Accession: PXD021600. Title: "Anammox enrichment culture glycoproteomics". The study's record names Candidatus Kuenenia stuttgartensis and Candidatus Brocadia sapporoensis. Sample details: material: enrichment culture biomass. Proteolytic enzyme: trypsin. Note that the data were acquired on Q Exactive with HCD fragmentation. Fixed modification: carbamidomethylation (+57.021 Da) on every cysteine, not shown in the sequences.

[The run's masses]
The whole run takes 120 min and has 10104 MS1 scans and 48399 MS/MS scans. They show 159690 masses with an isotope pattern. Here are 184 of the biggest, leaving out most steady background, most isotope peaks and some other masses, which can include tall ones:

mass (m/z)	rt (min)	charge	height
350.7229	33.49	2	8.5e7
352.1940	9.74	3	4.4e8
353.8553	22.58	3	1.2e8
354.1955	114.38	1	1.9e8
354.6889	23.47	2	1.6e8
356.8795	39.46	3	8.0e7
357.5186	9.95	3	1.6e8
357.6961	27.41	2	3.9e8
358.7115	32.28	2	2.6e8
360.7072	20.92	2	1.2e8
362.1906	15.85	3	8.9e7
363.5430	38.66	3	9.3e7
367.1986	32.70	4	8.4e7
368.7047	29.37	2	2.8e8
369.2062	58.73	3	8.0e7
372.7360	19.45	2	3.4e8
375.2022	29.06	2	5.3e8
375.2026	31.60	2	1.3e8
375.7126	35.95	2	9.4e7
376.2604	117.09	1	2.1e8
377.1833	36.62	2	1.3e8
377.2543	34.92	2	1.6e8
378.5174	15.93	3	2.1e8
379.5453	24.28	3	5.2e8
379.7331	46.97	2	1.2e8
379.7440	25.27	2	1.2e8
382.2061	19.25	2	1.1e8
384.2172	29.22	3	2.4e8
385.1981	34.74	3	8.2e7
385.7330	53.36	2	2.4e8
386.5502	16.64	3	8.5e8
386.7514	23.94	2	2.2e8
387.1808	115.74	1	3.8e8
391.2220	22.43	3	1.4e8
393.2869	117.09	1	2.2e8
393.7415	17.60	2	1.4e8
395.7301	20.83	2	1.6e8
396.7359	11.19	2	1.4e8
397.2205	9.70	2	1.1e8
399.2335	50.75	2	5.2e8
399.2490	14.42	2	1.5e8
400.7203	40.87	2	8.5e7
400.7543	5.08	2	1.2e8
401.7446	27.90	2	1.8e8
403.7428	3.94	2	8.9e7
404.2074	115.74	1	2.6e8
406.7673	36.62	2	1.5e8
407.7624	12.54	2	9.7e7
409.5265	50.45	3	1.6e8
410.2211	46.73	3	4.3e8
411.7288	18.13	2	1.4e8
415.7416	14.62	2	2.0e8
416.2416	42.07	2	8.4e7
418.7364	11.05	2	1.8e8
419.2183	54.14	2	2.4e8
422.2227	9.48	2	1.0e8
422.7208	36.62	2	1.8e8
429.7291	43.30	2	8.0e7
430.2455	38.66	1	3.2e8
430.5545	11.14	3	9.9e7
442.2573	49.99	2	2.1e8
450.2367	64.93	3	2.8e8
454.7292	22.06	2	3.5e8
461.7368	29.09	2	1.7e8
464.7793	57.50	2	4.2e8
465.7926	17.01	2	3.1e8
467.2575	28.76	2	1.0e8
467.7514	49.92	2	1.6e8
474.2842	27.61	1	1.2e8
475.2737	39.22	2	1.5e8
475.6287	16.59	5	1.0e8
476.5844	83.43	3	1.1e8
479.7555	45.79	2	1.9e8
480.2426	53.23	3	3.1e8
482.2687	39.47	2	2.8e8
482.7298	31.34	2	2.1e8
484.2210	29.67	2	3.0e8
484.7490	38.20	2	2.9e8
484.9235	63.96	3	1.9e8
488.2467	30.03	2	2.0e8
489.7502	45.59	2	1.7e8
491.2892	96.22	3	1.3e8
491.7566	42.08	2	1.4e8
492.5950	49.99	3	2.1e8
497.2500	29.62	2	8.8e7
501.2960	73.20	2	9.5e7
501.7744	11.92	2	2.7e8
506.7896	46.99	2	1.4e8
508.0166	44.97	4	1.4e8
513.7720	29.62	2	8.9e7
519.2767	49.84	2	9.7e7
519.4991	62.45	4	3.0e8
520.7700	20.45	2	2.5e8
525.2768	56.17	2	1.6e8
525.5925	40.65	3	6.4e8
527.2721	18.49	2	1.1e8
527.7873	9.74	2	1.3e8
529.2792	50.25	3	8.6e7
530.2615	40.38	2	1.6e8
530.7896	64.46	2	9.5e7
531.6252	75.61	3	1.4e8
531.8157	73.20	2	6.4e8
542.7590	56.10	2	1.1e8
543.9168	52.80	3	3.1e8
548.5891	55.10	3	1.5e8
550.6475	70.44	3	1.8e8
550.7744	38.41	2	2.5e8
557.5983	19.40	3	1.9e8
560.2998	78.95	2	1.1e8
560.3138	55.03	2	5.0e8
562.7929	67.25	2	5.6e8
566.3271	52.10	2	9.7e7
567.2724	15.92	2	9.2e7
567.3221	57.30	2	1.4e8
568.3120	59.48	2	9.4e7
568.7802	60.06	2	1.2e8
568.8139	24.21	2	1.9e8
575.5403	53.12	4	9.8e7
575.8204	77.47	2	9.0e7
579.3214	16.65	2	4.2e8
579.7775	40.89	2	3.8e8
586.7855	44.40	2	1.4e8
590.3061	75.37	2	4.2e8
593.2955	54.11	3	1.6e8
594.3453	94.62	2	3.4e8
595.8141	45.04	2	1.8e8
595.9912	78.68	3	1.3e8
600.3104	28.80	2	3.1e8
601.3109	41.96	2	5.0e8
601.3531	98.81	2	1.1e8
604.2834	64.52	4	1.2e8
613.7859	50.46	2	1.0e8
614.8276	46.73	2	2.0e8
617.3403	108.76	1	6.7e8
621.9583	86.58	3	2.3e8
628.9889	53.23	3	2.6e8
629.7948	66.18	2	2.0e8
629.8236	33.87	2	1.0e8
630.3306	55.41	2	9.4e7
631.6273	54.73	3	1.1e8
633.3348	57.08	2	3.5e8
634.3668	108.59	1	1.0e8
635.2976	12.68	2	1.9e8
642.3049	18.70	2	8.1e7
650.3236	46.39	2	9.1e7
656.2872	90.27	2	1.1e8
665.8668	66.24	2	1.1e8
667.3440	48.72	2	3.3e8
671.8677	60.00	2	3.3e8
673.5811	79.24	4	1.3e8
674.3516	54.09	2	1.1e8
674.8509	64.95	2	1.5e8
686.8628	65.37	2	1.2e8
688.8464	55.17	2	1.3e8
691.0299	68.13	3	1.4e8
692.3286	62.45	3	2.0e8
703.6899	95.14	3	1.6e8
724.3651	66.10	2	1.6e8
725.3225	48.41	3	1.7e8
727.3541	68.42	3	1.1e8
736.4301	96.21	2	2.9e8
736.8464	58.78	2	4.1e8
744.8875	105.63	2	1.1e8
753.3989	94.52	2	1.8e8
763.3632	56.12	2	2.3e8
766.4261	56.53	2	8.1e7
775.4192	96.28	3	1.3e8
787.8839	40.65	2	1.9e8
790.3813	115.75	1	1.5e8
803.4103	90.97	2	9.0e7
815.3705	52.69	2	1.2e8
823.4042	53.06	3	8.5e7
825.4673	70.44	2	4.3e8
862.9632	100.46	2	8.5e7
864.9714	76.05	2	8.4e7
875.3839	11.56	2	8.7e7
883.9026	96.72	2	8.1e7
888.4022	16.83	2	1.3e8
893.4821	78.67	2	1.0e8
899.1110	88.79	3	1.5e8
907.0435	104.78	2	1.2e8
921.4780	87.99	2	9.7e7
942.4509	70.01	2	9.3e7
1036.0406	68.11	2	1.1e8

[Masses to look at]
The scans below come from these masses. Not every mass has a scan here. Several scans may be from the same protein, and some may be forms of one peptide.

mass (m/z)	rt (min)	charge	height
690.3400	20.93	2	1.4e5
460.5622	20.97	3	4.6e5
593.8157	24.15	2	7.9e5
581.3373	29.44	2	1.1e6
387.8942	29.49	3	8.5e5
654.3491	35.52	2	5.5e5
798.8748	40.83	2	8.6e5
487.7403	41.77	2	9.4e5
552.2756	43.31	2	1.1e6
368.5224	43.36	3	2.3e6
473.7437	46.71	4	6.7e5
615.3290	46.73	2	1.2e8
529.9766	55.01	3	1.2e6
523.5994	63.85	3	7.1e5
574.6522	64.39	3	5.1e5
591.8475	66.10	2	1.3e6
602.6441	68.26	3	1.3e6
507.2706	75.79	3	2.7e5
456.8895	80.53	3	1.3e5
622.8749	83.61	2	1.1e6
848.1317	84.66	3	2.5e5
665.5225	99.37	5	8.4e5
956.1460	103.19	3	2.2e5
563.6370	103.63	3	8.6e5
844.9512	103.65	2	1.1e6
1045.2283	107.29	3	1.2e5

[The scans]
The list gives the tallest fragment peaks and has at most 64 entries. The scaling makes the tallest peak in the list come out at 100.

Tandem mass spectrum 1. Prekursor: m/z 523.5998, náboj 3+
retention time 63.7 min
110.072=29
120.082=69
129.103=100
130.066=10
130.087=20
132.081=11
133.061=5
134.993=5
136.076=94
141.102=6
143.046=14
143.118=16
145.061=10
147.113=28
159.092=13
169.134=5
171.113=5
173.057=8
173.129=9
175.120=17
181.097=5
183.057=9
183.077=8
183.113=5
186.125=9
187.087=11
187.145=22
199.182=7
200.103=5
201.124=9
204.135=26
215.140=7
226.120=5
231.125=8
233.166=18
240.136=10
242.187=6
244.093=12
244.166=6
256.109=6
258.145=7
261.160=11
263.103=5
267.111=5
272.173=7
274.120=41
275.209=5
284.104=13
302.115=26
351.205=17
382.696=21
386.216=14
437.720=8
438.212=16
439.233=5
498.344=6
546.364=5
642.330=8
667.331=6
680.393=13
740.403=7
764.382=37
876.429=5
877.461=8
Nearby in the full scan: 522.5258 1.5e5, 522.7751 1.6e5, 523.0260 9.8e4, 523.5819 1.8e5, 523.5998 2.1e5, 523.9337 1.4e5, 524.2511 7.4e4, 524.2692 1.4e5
Ion assignments:
110.072 → imm(H)
120.082 → imm(F)
129.103 → y1-H2O
130.087 → y1-NH3
136.076 → imm(Y)
145.061 → a2
147.113 → y1
173.057 → b2
186.125 → y2-H2O
204.135 → y2
258.145 → a3
351.205 → y3
439.233 → y7++
642.330 → y10++
740.403 → y6
877.461 → y7
Ranking:
1. N(+0.98)GLYDKHEFIFGK (prob. 98%)
Protein: Putative C-terminal processing peptidase (KsCSTR_16960, Q1Q204, Kuenenia stuttgartiensis)

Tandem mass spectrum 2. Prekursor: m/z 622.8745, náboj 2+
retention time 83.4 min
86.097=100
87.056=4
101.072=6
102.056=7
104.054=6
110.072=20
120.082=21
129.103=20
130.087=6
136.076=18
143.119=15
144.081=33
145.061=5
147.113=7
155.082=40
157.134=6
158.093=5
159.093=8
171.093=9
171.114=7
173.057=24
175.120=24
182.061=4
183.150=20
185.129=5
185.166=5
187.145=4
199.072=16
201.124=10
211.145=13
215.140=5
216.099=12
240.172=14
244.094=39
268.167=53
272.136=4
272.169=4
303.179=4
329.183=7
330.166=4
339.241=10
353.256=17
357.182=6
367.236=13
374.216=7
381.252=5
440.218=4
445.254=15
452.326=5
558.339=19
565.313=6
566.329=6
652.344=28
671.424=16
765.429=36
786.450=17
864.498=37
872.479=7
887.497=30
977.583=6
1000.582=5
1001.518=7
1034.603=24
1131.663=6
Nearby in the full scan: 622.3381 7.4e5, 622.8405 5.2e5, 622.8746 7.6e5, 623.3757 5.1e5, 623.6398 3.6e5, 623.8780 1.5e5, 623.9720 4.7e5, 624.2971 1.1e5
Ion assignments:
86.097 → imm(L/I)
87.056 → imm(N)
136.076 → imm(Y)
143.119 → internal GI-CO
155.082 → internal PG
158.093 → y1-NH3
171.114 → internal GI
175.120 → y1
183.150 → a2
201.124 → internal LS
211.145 → b2
240.172 → a3
268.167 → b3
272.136 → y2-NH3
353.256 → a4
367.236 → internal PGIV
374.216 → y6-H2O++
381.252 → b4
565.313 → y4
566.329 → y10++
652.344 → y5
765.429 → y6
864.498 → y7
977.583 → y8
1034.603 → y9
1131.663 → y10
Ranking:
1. LPGIVLSYINR (prob. 99%)
Protein: Putative C-terminal processing peptidase (KsCSTR_16960, Q1Q204, Kuenenia stuttgartiensis)

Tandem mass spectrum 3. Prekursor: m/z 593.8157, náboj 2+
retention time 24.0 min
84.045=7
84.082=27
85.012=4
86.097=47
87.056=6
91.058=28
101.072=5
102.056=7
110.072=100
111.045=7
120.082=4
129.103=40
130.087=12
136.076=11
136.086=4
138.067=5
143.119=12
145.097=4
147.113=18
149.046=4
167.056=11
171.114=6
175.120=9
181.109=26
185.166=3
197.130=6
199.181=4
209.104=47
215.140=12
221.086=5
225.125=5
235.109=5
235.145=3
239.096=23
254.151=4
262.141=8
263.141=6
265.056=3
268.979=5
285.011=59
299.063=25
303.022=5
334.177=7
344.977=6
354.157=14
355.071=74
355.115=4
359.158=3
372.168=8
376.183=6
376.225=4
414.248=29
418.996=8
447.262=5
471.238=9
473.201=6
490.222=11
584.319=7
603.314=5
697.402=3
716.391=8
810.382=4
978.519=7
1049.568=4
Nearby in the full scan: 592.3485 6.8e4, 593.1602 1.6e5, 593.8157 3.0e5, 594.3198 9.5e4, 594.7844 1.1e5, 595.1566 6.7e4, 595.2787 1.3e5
Ion assignments:
84.082 → imm(K-NH3)
86.097 → imm(L/I)
87.056 → imm(N)
110.072 → imm(H)
129.103 → y1-H2O
130.087 → y1-NH3
136.076 → imm(Y)
147.113 → y1
181.109 → a2
209.104 → b2
235.109 → internal AY
235.145 → internal YV-CO
262.141 → y2
263.141 → internal YV
334.177 → internal AYV
354.157 → b3-H2O
359.158 → y3-NH3
372.168 → b3
376.183 → y3
376.225 → internal YVL
447.262 → internal AYVL
471.238 → b4
473.201 → y4-NH3
490.222 → y4
584.319 → b5
603.314 → y5
697.402 → b6
716.391 → y6
978.519 → y8
1049.568 → y9
Ranking:
1. HAYVLINNDK (prob. 99%)
Protein: Putative C-terminal processing peptidase (KsCSTR_16960, Q1Q204, Kuenenia stuttgartiensis)

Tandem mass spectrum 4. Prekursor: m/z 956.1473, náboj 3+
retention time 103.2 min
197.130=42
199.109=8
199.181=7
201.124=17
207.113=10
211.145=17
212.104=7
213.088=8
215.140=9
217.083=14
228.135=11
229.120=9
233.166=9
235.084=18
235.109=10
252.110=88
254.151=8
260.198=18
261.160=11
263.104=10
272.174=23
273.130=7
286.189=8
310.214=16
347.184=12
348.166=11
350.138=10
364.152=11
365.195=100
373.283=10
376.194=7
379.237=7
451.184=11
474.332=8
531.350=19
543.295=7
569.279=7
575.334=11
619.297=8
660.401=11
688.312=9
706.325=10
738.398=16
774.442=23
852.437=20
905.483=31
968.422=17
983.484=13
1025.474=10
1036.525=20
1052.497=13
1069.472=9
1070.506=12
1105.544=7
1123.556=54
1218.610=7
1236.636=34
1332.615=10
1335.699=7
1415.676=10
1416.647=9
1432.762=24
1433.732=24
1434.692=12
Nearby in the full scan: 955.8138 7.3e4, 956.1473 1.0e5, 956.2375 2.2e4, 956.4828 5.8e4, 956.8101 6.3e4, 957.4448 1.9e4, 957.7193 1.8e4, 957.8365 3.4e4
Ion assignments:
197.130 → internal PV
199.109 → internal TP
201.124 → internal LS
207.113 → internal SF-CO
211.145 → internal IP
215.140 → internal TI
217.083 → internal DT
235.084 → b2-NH3
235.109 → internal SF
252.110 → b2
260.198 → y2
263.104 → internal FD
310.214 → internal PVL
347.184 → b3-H2O
348.166 → b3-NH3
350.138 → internal SFD
364.152 → internal FDT
365.195 → b3
373.283 → y3
451.184 → internal SFDT
474.332 → y4
531.350 → y5
575.334 → b5
619.297 → internal PLYGGM
660.401 → y6
738.398 → b6
774.442 → y7
852.437 → b8
905.483 → y8
983.484 → b9
1036.525 → y9
1052.497 → b10-H2O
1070.506 → b10
1105.544 → y10-H2O
1123.556 → y10
1236.636 → y11
1332.615 → b12
1335.699 → y12
1416.647 → b13-NH3
1432.762 → y13
Ranking:
1. NHIPLYGGMSFDTPVLSMMNEGTILK picked at isotope +1 (prob. 99%)
Protein: Putative C-terminal processing peptidase (KsCSTR_16960, Q1Q204, Kuenenia stuttgartiensis)

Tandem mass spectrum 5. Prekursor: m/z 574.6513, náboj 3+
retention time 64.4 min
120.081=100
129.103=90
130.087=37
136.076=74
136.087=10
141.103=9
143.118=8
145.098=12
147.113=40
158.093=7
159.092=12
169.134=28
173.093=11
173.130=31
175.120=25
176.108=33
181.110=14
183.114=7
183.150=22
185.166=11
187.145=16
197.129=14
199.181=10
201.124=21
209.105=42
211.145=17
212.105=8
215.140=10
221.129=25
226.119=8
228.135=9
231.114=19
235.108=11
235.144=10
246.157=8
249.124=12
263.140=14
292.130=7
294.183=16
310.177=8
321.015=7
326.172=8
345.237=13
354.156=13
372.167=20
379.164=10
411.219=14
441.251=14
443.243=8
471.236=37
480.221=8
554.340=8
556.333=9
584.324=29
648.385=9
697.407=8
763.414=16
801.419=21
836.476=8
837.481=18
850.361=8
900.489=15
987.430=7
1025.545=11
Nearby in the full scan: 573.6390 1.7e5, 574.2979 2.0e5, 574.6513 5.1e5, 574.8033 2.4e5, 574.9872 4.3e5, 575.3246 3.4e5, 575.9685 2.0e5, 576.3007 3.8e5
Relative to scan 3, this peptide measures about 535.32 Da heavier. The peaks in common include that scan's b2, b3, b4, b5, b6 and y1. Moved by the same mass: that scan's y4 to 1025.545 (y8 here).
Ion assignments:
120.081 → imm(F)
129.103 → y1-H2O
130.087 → y1-NH3
136.076 → imm(Y)
147.113 → y1
181.110 → a2
209.105 → b2
221.129 → y3++
228.135 → internal IN
235.108 → internal AY
235.144 → internal YV-CO
263.140 → internal YV
294.183 → y2
354.156 → b3-H2O
372.167 → b3
441.251 → y3
443.243 → a4
471.236 → b4
554.340 → y4
584.324 → b5
697.407 → b6
1025.545 → y8
Ranking:
1. HAYVLINNDKIFFK (prob. 99%)
Protein: Putative C-terminal processing peptidase (KsCSTR_16960, Q1Q204, Kuenenia stuttgartiensis)

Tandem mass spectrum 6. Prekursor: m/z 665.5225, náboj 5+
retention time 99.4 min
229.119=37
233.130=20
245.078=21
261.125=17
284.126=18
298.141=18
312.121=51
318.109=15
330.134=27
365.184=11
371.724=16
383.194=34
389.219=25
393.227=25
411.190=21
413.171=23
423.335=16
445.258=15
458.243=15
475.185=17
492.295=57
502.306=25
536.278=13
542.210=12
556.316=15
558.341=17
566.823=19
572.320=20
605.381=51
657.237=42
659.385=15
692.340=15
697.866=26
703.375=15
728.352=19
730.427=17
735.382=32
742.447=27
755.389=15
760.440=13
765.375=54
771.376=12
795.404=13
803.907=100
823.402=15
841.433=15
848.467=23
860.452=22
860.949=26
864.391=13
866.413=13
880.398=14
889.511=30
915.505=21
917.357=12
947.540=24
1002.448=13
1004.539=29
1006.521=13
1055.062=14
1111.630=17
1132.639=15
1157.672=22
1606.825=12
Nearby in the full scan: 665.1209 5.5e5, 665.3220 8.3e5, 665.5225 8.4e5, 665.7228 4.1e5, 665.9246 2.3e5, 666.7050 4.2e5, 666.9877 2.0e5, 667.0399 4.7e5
Ion assignments:
229.119 → internal EV
233.130 → internal PY-CO
245.078 → internal ED
261.125 → internal PY
298.141 → internal EPA
312.121 → b3-H2O
330.134 → b3
371.724 → y6++
389.219 → internal PYK
393.227 → y3
411.190 → b4-H2O
413.171 → internal PAED
445.258 → y7++
475.185 → internal PDFD
492.295 → y4
502.306 → internal PYKL
536.278 → y13+++
542.210 → internal PAEDE
566.823 → y9++
605.381 → y5
657.237 → internal PAEDED
697.866 → y11++
703.375 → y17+++
742.447 → y6
755.389 → y12++
795.404 → y13-NH3++
803.907 → y13++
860.452 → y14++
860.949 → y14++ 13C
889.511 → y7
915.505 → y15-H2O++
1004.539 → y8
1132.639 → y9
1606.825 → y13
Ranking:
1. EAEVEPAEDEDPYKLPDFDKDFHIVFAR picked at isotope +2 (prob. 90%)
Protein: Putative C-terminal processing peptidase (KsCSTR_16960, Q1Q204, Kuenenia stuttgartiensis)

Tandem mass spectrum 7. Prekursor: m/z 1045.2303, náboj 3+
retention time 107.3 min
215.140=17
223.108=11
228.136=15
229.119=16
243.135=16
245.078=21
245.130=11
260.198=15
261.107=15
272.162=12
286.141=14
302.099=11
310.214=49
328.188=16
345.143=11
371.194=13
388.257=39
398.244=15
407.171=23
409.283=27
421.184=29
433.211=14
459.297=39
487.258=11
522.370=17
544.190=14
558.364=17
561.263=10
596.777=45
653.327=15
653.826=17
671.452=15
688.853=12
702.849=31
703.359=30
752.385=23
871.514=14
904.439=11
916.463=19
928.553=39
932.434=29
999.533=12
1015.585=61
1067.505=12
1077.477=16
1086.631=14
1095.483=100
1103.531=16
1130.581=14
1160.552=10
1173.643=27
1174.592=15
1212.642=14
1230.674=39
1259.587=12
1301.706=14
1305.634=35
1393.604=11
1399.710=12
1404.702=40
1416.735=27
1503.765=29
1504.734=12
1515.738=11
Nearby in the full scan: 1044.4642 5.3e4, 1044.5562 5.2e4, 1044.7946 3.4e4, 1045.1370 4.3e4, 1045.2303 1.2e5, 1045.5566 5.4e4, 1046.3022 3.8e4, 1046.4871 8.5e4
Ion assignments:
215.140 → internal EL-CO
228.136 → internal VAG
243.135 → internal EL
245.078 → internal DE
260.198 → y2
286.141 → internal VDA
310.214 → internal PIV
328.188 → internal LVD
345.143 → internal SGAE
371.194 → internal GAEI
388.257 → y4
409.283 → internal PIVV
459.297 → y5
522.370 → internal PIVVL
558.364 → y6
561.263 → b5
596.777 → b10++
653.327 → b11++
653.826 → b11++ 13C
671.452 → y7
702.849 → b12++
752.385 → b13++
871.514 → y9
928.553 → y10
932.434 → b8
1015.585 → y11
1077.477 → b9-H2O
1086.631 → y12
1095.483 → b9
1173.643 → y13
1212.642 → y14-H2O
1230.674 → y14
1301.706 → y15
1305.634 → b11
1399.710 → y16-NH3
1404.702 → b12
1416.735 → y16
1503.765 → b13
Ranking:
1. KTDTDEELYPIVVLVDAGSASGAEIVAGALK picked at isotope +2 (prob. 99%)
Protein: Putative C-terminal processing peptidase (KsCSTR_16960, Q1Q204, Kuenenia stuttgartiensis)

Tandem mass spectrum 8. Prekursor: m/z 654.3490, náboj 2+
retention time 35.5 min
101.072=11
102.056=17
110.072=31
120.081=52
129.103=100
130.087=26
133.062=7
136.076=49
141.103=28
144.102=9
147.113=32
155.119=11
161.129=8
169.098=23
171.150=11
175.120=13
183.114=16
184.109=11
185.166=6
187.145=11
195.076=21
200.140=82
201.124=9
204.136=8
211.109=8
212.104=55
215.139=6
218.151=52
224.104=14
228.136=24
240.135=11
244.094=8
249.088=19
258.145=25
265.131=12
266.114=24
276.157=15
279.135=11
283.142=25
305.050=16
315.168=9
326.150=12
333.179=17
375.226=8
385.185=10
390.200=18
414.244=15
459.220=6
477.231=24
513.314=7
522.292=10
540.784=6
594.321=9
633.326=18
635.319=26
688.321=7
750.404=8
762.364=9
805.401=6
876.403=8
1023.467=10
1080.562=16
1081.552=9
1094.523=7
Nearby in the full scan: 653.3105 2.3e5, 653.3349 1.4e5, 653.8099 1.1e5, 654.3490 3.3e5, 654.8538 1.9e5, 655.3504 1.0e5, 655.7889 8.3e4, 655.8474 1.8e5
Ion assignments:
102.056 → imm(E)
120.081 → imm(F)
129.103 → y1-H2O
130.087 → y1-NH3
147.113 → y1
200.140 → a2
211.109 → b2-NH3
228.136 → b2
258.145 → y2-H2O
276.157 → y2
315.168 → b3
375.226 → y3
522.292 → y4
540.784 → y9++
750.404 → y6
1080.562 → y9
Ranking:
1. NLSDKEVFVEK (prob. 99%)
Protein: Putative C-terminal processing peptidase (KsCSTR_16960, Q1Q204, Kuenenia stuttgartiensis)

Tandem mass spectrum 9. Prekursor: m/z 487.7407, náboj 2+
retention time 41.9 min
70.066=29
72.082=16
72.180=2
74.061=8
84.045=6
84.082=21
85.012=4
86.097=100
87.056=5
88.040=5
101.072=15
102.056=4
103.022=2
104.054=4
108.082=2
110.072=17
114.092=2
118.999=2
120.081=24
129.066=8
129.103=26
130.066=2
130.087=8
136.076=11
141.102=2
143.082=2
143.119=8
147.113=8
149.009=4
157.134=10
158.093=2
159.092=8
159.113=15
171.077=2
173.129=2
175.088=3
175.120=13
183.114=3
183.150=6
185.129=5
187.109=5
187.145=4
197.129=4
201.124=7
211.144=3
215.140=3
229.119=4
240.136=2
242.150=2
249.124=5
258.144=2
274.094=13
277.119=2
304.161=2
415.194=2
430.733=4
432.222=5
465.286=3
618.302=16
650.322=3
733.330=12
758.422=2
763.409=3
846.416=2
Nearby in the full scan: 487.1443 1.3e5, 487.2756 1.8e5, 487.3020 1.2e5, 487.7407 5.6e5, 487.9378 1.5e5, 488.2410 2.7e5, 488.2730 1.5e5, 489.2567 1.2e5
Ion assignments:
84.045 → imm(E-H2O)
86.097 → imm(L/I)
88.040 → imm(D)
101.072 → a2
102.056 → imm(E)
129.066 → b2
158.093 → y1-NH3
159.092 → imm(W)
175.120 → y1
242.150 → b3
304.161 → y2
415.194 → y3-NH3
432.222 → y3
618.302 → y4
733.330 → y5
846.416 → y6
Ranking:
1. GALDWQER (prob. 99%)
Protein: Putative C-terminal processing peptidase (KsCSTR_16960, Q1Q204, Kuenenia stuttgartiensis)

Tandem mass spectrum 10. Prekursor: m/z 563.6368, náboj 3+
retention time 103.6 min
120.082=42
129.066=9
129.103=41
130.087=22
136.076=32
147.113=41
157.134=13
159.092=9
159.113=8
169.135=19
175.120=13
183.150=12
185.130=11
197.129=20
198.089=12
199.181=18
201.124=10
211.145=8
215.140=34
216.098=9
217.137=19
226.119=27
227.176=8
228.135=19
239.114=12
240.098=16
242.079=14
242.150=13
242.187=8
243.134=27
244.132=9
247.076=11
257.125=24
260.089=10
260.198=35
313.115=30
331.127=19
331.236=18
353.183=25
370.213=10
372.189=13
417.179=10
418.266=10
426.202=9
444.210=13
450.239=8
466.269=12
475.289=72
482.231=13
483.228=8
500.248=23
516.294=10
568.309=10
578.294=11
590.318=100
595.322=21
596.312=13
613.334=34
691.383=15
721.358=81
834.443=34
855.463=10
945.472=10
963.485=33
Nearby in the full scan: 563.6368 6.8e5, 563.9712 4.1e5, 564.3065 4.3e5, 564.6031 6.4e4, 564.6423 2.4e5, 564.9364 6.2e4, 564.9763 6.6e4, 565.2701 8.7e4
Ion assignments:
129.103 → y1-H2O
130.087 → y1-NH3
147.113 → y1
157.134 → internal AL-CO
185.130 → internal AL
198.089 → internal GSA-H2O
199.181 → internal LI-CO
201.124 → y4-NH3++
215.140 → internal IE-CO
216.098 → internal GSA
226.119 → b3-H2O
227.176 → internal LI
228.135 → internal VQ
242.079 → internal DGS-H2O
242.150 → internal QL
242.187 → y2-H2O
243.134 → internal IE
244.132 → b3
247.076 → internal MD
257.125 → internal QQ
260.089 → internal DGS
260.198 → y2
331.127 → internal DGSA
331.236 → y3
372.189 → b4
417.179 → internal LMDG
418.266 → y4
475.289 → y5
500.248 → b5
590.318 → y6
596.312 → b6-NH3
613.334 → b6
721.358 → y7
834.443 → y8
855.463 → b8
945.472 → y9-H2O
963.485 → y9
Ranking:
1. GSVQQLIELMDGSALK (prob. 99%)
Protein: Putative C-terminal processing peptidase (KsCSTR_16960, Q1Q204, Kuenenia stuttgartiensis)

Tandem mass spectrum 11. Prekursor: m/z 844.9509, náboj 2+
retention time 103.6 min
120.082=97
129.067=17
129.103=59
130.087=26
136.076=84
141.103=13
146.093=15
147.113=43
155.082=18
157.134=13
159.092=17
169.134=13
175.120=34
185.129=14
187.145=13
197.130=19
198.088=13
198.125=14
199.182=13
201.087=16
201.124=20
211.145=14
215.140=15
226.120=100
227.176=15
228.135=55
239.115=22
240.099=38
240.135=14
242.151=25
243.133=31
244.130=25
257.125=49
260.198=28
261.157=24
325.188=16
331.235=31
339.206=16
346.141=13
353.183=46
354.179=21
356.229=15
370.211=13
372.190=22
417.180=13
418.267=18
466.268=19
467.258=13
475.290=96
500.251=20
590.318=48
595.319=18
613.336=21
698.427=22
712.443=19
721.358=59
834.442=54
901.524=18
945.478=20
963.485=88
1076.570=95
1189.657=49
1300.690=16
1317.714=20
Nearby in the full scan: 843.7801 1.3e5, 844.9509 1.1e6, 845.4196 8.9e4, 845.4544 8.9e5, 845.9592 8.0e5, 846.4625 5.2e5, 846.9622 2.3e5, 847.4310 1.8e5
Same neutral mass as scan 10, at another charge and at about the same time. The peaks in common include that scan's y2, y3, y4, y5, y6, y7, y8 and y9.
Ion assignments:
129.103 → y1-H2O
130.087 → y1-NH3
147.113 → y1
157.134 → internal AL-CO
185.129 → internal AL
199.182 → internal LI-CO
215.140 → internal IE-CO
226.120 → b3-H2O
227.176 → internal LI
228.135 → internal VQ
242.151 → internal QL
243.133 → internal IE
244.130 → b3
257.125 → internal QQ
260.198 → y2
331.235 → y3
354.179 → b4-H2O
370.211 → internal QQL
372.190 → b4
417.180 → internal LMDG
418.267 → y4
475.290 → y5
500.251 → b5
590.318 → y6
613.336 → b6
721.358 → y7
834.442 → y8
945.478 → y9-H2O
963.485 → y9
1076.570 → y10
1189.657 → y11
1300.690 → y12-NH3
1317.714 → y12
Ranking:
1. GSVQQLIELMDGSALK (prob. 99%)
Protein: Putative C-terminal processing peptidase (KsCSTR_16960, Q1Q204, Kuenenia stuttgartiensis)

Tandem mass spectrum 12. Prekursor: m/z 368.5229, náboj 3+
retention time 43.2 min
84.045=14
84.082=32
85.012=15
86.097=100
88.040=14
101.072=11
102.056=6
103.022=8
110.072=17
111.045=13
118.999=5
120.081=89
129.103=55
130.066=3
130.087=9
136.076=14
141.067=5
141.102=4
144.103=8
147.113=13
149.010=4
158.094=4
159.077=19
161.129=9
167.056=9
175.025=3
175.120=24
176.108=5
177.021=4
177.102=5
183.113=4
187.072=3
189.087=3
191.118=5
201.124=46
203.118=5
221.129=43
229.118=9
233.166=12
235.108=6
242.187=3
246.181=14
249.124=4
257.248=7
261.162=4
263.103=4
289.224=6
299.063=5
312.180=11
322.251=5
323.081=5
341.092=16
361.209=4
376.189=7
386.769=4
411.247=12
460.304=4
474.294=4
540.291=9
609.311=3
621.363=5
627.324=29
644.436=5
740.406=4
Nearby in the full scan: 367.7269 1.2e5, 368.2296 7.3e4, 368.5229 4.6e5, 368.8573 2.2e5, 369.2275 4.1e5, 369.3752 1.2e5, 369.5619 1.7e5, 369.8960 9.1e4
Ion assignments:
84.045 → imm(E-H2O)
86.097 → imm(L/I)
88.040 → imm(D)
102.056 → imm(E)
110.072 → imm(H)
120.081 → imm(F)
158.094 → y1-NH3
175.120 → y1
183.113 → internal LS-H2O
201.124 → internal LS
221.129 → a2
229.118 → internal DL
235.108 → internal FD-CO
249.124 → b2
263.103 → internal FD
312.180 → y2
376.189 → internal FDL
411.247 → y3
540.291 → y4
609.311 → y5-H2O
627.324 → y5
740.406 → y6
Ranking:
1. TFDLSEVHR (prob. 99%)
Protein: Putative C-terminal processing peptidase (KsCSTR_16960, Q1Q204, Kuenenia stuttgartiensis)

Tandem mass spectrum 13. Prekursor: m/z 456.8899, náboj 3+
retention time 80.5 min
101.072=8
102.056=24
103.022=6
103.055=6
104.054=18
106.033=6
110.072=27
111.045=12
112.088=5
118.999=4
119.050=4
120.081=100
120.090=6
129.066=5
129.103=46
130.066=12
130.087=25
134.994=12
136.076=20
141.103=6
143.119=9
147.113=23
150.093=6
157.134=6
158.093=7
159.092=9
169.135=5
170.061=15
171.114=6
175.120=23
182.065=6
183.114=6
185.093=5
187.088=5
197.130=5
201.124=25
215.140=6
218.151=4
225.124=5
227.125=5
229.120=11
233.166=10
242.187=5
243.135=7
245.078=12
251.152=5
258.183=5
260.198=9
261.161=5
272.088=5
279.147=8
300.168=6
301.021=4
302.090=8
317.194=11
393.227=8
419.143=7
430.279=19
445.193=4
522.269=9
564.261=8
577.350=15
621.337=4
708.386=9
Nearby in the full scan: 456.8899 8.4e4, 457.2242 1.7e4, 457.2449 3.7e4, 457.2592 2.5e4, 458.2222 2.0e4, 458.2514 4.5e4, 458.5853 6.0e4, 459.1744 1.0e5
Ion assignments: none
Ranking: no peptide assigned

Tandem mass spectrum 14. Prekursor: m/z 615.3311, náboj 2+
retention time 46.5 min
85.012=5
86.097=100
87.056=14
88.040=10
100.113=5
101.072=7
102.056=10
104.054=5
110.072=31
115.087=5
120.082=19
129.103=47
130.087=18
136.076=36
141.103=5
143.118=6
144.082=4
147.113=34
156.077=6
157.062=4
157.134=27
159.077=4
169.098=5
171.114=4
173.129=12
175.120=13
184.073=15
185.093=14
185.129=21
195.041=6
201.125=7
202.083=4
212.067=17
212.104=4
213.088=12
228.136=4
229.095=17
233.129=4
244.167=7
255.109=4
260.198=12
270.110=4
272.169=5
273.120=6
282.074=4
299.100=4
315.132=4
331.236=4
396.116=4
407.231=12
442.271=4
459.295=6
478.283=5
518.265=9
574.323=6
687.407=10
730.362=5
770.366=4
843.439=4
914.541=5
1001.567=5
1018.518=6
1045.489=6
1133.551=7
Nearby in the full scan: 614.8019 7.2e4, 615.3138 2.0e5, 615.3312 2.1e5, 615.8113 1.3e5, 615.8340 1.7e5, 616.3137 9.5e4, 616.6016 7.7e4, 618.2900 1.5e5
Ion assignments:
86.097 → imm(L/I)
87.056 → a1
88.040 → imm(D)
101.072 → imm(Q)
129.103 → y1-H2O
130.087 → y1-NH3
147.113 → y1
184.073 → internal SGG-H2O
202.083 → internal SGG
212.067 → b2-NH3
228.136 → internal GGL
229.095 → b2
260.198 → y2
299.100 → b3-NH3
315.132 → internal DQA
331.236 → y3
442.271 → y4-NH3
459.295 → y4
574.323 → y5
687.407 → y6
914.541 → y9
1001.567 → y10
Ranking:
1. NNSGGLLDQAIK (prob. 99%)
Protein: Putative C-terminal processing peptidase (KsCSTR_16960, Q1Q204, Kuenenia stuttgartiensis)

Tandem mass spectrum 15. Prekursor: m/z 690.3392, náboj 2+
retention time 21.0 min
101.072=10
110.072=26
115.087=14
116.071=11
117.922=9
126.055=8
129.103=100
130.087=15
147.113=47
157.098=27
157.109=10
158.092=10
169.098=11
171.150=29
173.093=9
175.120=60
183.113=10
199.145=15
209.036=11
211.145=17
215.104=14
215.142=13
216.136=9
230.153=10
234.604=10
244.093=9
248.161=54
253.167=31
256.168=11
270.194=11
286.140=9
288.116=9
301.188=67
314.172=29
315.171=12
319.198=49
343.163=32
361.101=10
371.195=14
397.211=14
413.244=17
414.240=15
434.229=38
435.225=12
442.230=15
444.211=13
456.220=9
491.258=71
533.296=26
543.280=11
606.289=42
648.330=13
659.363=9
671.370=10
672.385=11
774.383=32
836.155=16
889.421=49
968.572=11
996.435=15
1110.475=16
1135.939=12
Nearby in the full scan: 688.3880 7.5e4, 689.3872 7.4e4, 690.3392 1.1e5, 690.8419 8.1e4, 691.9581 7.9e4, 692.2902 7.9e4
Ion assignments:
101.072 → imm(Q)
157.109 → y1-H2O
158.092 → y1-NH3
175.120 → y1
253.167 → b2-NH3
270.194 → b2
491.258 → y4
606.289 → y5
659.363 → b5
774.383 → b6
889.421 → b7
996.435 → y8
1110.475 → y9
Ranking:
1. IRNFQDDTSQR (prob. 99%)
Protein: Putative C-terminal processing peptidase (KsCSTR_16960, Q1Q204, Kuenenia stuttgartiensis)

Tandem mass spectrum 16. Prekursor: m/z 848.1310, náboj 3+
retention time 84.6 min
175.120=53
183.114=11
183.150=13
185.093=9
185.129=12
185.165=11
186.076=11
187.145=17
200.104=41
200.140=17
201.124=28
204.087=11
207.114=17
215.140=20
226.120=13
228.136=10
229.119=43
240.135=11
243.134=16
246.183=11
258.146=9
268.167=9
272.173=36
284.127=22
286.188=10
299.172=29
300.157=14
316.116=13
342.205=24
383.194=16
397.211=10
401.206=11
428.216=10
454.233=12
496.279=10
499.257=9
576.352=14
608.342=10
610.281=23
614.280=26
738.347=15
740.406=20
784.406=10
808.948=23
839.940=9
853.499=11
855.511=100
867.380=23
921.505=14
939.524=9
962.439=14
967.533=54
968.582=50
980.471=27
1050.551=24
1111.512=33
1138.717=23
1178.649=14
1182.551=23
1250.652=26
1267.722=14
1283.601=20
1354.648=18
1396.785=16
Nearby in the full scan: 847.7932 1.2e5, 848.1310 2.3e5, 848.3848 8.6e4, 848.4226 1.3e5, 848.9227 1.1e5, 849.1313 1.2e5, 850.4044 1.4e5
Ion assignments:
246.183 → y2
608.342 → y5
740.406 → b7
853.499 → b8
921.505 → y8
967.533 → b9
1050.551 → y9
1178.649 → y10
1250.652 → b12
Ranking:
1. GRVEIGQLNPGEIKEAELTFNVK picked at isotope +1 (prob. 90%)
Protein: Putative C-terminal processing peptidase (KsCSTR_16960, Q1Q204, Kuenenia stuttgartiensis)

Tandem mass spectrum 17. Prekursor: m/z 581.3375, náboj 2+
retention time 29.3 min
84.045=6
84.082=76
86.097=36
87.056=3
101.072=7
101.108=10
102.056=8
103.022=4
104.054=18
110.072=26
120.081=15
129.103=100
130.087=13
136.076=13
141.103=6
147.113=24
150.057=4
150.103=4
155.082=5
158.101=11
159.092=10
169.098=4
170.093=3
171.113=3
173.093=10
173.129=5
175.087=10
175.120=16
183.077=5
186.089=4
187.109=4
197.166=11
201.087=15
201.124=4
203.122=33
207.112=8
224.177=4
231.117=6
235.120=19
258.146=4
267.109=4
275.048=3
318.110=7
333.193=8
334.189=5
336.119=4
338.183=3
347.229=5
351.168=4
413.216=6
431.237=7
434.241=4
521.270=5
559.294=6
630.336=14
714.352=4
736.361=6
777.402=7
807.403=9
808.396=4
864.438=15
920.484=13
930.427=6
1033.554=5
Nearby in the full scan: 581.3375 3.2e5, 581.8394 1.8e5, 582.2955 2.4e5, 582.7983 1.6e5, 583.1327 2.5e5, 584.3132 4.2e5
Ion assignments:
84.082 → imm(K-NH3)
86.097 → imm(L/I)
87.056 → imm(N)
101.108 → a1
129.103 → y1-H2O
130.087 → y1-NH3
147.113 → y1
159.092 → imm(W)
224.177 → b2-H2O
333.193 → y2
434.241 → y3
521.270 → y4
736.361 → y6
807.403 → y7
920.484 → y8
1033.554 → y9
Ranking:
1. KLLANTSTWK (prob. 99%)
Protein: Putative C-terminal processing peptidase (KsCSTR_16960, Q1Q204, Kuenenia stuttgartiensis)
Probable co-eluting peptide: EAVSFAQGQAR (2+, m/z 582.30): y1 175.120, b2 201.087, y4 431.237, y5 559.294, y6 630.336, y7 777.402, y8 864.438

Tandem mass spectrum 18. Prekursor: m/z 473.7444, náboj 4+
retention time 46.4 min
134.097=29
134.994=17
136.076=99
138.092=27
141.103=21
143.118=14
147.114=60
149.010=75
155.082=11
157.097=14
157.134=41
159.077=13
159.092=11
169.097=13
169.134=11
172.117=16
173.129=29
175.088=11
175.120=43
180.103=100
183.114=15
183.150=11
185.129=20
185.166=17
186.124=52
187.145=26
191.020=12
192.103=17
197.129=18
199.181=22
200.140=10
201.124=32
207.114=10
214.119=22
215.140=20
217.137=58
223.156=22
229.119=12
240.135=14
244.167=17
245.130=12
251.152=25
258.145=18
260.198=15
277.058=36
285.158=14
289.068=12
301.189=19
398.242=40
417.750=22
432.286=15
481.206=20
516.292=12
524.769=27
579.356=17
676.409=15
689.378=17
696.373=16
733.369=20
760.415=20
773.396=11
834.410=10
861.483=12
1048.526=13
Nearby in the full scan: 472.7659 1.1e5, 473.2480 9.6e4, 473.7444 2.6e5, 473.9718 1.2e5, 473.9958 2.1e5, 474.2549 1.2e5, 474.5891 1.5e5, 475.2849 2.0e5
Ion assignments:
147.114 → y1
223.156 → a2
251.152 → b2
260.198 → y2
432.286 → y4
481.206 → b4
579.356 → y5
676.409 → y6
Ranking:
1. HLDDHHKDAFPFATLK (prob. 90%)
Protein: Putative C-terminal processing peptidase (KsCSTR_16960, Q1Q204, Kuenenia stuttgartiensis)

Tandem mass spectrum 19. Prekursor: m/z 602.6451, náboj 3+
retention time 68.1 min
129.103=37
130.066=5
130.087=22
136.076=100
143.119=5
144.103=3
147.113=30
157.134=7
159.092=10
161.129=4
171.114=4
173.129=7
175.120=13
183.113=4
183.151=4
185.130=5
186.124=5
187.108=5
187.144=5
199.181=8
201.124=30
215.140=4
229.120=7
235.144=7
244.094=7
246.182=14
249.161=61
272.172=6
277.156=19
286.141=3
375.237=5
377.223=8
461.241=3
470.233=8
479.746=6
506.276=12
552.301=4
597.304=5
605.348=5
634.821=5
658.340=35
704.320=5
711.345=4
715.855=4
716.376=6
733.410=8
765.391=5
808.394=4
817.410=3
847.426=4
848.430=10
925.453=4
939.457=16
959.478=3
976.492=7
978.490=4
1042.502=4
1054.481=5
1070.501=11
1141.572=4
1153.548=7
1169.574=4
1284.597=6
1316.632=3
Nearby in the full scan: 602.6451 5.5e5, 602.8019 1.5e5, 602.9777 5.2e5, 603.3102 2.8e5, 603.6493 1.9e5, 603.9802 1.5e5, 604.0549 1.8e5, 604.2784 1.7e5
Ion assignments:
129.103 → y1-H2O
130.087 → y1-NH3
136.076 → imm(Y)
147.113 → y1
201.124 → internal ID-CO
229.120 → internal ID
246.182 → y2
249.161 → a2
277.156 → b2
377.223 → y3
552.301 → y9++
597.304 → internal PDRID
658.340 → y11++
711.345 → internal PDRIDN
715.855 → y12++
765.391 → y13++
Ranking:
1. LYVDPDRIDNVEMVK (prob. 99%)
Protein: Putative C-terminal processing peptidase (KsCSTR_16960, Q1Q204, Kuenenia stuttgartiensis)

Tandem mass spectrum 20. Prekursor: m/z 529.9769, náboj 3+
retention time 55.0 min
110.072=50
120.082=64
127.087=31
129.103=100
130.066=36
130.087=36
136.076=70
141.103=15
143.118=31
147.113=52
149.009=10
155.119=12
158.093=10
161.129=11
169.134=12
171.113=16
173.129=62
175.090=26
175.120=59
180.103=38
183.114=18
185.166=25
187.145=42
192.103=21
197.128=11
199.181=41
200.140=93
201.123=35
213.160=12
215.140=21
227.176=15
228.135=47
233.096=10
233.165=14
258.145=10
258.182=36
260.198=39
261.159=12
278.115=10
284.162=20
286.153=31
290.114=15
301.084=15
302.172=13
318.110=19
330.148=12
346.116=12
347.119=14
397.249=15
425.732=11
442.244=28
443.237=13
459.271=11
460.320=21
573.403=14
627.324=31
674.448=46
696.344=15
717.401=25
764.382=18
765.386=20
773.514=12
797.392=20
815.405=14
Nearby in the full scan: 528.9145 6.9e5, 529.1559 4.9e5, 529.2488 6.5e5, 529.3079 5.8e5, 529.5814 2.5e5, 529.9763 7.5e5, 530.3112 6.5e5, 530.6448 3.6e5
Ion assignments:
127.087 → b2-NH3++
129.103 → y1-H2O
130.087 → y1-NH3
147.113 → y1
187.145 → y3++
260.198 → y2
284.162 → internal TVT-H2O
302.172 → internal TVT
442.244 → b4
460.320 → y4
573.403 → y5
627.324 → b6
674.448 → y6
696.344 → b7-H2O
773.514 → y7
797.392 → b8-H2O
815.405 → b8
Ranking:
1. LRGDQGSTVTLSILK (prob. 99%)
Protein: Putative C-terminal processing peptidase (KsCSTR_16960, Q1Q204, Kuenenia stuttgartiensis)

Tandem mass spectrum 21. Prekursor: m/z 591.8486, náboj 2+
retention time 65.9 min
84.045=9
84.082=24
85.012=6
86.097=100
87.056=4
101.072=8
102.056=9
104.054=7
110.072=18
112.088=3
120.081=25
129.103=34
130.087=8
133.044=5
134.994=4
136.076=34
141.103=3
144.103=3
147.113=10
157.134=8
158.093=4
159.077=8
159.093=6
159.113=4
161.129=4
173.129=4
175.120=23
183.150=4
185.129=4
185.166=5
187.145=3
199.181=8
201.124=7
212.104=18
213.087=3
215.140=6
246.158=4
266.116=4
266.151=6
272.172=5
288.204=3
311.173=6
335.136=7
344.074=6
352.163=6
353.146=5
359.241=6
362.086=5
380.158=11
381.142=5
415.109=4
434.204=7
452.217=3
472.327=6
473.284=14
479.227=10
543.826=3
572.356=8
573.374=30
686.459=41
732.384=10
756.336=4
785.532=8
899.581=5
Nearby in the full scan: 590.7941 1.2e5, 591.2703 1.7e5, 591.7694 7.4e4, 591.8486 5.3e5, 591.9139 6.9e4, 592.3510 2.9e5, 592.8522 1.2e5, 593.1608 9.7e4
Ion assignments:
84.045 → imm(E-H2O)
86.097 → imm(L/I)
87.056 → imm(N)
102.056 → a1
112.088 → imm(R-NH3)
157.134 → internal IA-CO
158.093 → y1-NH3
159.077 → a2
175.120 → y1
185.129 → internal IA
187.145 → internal IT-CO
212.104 → internal PN
215.140 → internal IT
246.158 → y2
266.116 → b3-H2O
311.173 → internal PNV
359.241 → y3
380.158 → b4-H2O
381.142 → b4-NH3
472.327 → y4
479.227 → b5-H2O
573.374 → y5
686.459 → y6
785.532 → y7
899.581 → y8
Ranking:
1. EGPNVITIIAR (prob. 99%)
Protein: Putative C-terminal processing peptidase (KsCSTR_16960, Q1Q204, Kuenenia stuttgartiensis)

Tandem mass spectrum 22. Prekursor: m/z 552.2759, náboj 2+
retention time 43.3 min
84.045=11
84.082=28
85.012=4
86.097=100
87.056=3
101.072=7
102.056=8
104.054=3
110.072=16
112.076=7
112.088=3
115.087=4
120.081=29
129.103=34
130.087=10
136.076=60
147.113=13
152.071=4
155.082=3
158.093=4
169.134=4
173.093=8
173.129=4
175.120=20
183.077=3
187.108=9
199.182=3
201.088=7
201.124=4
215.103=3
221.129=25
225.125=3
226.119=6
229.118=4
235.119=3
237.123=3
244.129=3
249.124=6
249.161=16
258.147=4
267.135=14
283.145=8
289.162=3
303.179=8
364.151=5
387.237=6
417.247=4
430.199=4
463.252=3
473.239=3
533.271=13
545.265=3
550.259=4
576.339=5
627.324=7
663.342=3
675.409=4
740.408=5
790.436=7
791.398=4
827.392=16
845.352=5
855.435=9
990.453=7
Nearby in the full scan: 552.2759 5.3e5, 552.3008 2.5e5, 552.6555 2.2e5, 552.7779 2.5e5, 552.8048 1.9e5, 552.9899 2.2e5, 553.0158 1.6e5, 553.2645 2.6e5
Same neutral mass as scan 12, at another charge and at about the same time. Recurring here: scan 12's b2, y1, y5 and y6.
Ion assignments:
84.045 → imm(E-H2O)
86.097 → imm(L/I)
102.056 → imm(E)
110.072 → imm(H)
112.088 → imm(R-NH3)
120.081 → imm(F)
158.093 → y1-NH3
175.120 → y1
221.129 → a2
249.124 → b2
364.151 → b3
627.324 → y5
740.408 → y6
855.435 → y7
Ranking:
1. TFDLSEVHR (prob. 90%)
Protein: Putative C-terminal processing peptidase (KsCSTR_16960, Q1Q204, Kuenenia stuttgartiensis)

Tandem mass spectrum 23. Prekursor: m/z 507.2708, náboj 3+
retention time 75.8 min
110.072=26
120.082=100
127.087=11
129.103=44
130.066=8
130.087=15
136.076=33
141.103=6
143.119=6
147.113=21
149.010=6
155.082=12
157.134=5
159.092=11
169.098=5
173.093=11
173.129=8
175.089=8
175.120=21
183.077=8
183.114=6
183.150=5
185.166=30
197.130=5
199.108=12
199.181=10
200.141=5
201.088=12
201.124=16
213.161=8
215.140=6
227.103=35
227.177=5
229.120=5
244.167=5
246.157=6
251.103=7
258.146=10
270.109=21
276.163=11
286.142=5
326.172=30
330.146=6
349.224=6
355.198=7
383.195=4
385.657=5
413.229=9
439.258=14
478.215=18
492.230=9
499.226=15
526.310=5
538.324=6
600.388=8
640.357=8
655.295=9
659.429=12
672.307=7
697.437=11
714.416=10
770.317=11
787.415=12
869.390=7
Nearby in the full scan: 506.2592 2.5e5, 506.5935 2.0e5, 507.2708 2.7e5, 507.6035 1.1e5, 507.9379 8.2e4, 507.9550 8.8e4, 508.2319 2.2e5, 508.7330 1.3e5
Ion assignments:
129.103 → y1-H2O
130.066 → y2-NH3++
130.087 → y1-NH3
136.076 → imm(Y)
147.113 → y1
185.166 → a2
213.161 → b2
258.146 → y2-H2O
326.172 → internal PEV
439.258 → b4
492.230 → y4
538.324 → b5
655.295 → y5
770.317 → y6
869.390 → y7
Ranking:
1. VIPEVLVDYSEEK (prob. 99%)
Protein: Putative C-terminal processing peptidase (KsCSTR_16960, Q1Q204, Kuenenia stuttgartiensis)

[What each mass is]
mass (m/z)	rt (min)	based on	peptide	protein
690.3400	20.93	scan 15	IRNFQDDTSQR	Putative C-terminal processing peptidase (Q1Q204)
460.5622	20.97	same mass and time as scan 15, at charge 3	IRNFQDDTSQR	Putative C-terminal processing peptidase (Q1Q204)
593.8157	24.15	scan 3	HAYVLINNDK	Putative C-terminal processing peptidase (Q1Q204)
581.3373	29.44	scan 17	KLLANTSTWK	Putative C-terminal processing peptidase (Q1Q204)
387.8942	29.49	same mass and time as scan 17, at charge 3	KLLANTSTWK	Putative C-terminal processing peptidase (Q1Q204)
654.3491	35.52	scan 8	NLSDKEVFVEK	Putative C-terminal processing peptidase (Q1Q204)
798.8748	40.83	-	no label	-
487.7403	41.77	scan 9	GALDWQER	Putative C-terminal processing peptidase (Q1Q204)
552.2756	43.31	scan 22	TFDLSEVHR	Putative C-terminal processing peptidase (Q1Q204)
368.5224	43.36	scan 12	TFDLSEVHR	Putative C-terminal processing peptidase (Q1Q204)
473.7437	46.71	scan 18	HLDDHHKDAFPFATLK	Putative C-terminal processing peptidase (Q1Q204)
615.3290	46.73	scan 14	NNSGGLLDQAIK	Putative C-terminal processing peptidase (Q1Q204)
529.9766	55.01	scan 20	LRGDQGSTVTLSILK	Putative C-terminal processing peptidase (Q1Q204)
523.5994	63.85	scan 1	N(+0.98)GLYDKHEFIFGK	Putative C-terminal processing peptidase (Q1Q204)
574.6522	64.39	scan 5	HAYVLINNDKIFFK	Putative C-terminal processing peptidase (Q1Q204)
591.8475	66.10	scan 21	EGPNVITIIAR	Putative C-terminal processing peptidase (Q1Q204)
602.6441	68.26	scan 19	LYVDPDRIDNVEMVK	Putative C-terminal processing peptidase (Q1Q204)
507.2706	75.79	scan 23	VIPEVLVDYSEEK	Putative C-terminal processing peptidase (Q1Q204)
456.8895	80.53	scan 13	no label	-
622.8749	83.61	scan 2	LPGIVLSYINR	Putative C-terminal processing peptidase (Q1Q204)
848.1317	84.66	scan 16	GRVEIGQLNPGEIKEAELTFNVK picked at isotope +1	Putative C-terminal processing peptidase (Q1Q204)
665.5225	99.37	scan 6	EAEVEPAEDEDPYKLPDFDKDFHIVFAR picked at isotope +2	Putative C-terminal processing peptidase (Q1Q204)
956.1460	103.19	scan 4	NHIPLYGGMSFDTPVLSMMNEGTILK picked at isotope +1	Putative C-terminal processing peptidase (Q1Q204)
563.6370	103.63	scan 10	GSVQQLIELMDGSALK	Putative C-terminal processing peptidase (Q1Q204)
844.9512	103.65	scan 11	GSVQQLIELMDGSALK	Putative C-terminal processing peptidase (Q1Q204)
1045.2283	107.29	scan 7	KTDTDEELYPIVVLVDAGSASGAEIVAGALK picked at isotope +2	Putative C-terminal processing peptidase (Q1Q204)

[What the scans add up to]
- Scans 1, 2, 3, 4, 5, 6, 7, 8, 9, 10, 11, 12, 14, 15, 16, 17, 18, 19, 20, 21, 22 and 23: 20 peptides of Putative C-terminal processing peptidase (KsCSTR_16960, Q1Q204, Kuenenia stuttgartiensis). These scans cover residues 53-99, 112-120, 241-255, 290-300, 324-335, 364-394, 410-425, 477-492, 509-546, 636-648, 755-788, 839-864, 944-957 and 980-990 of its 1013 residues.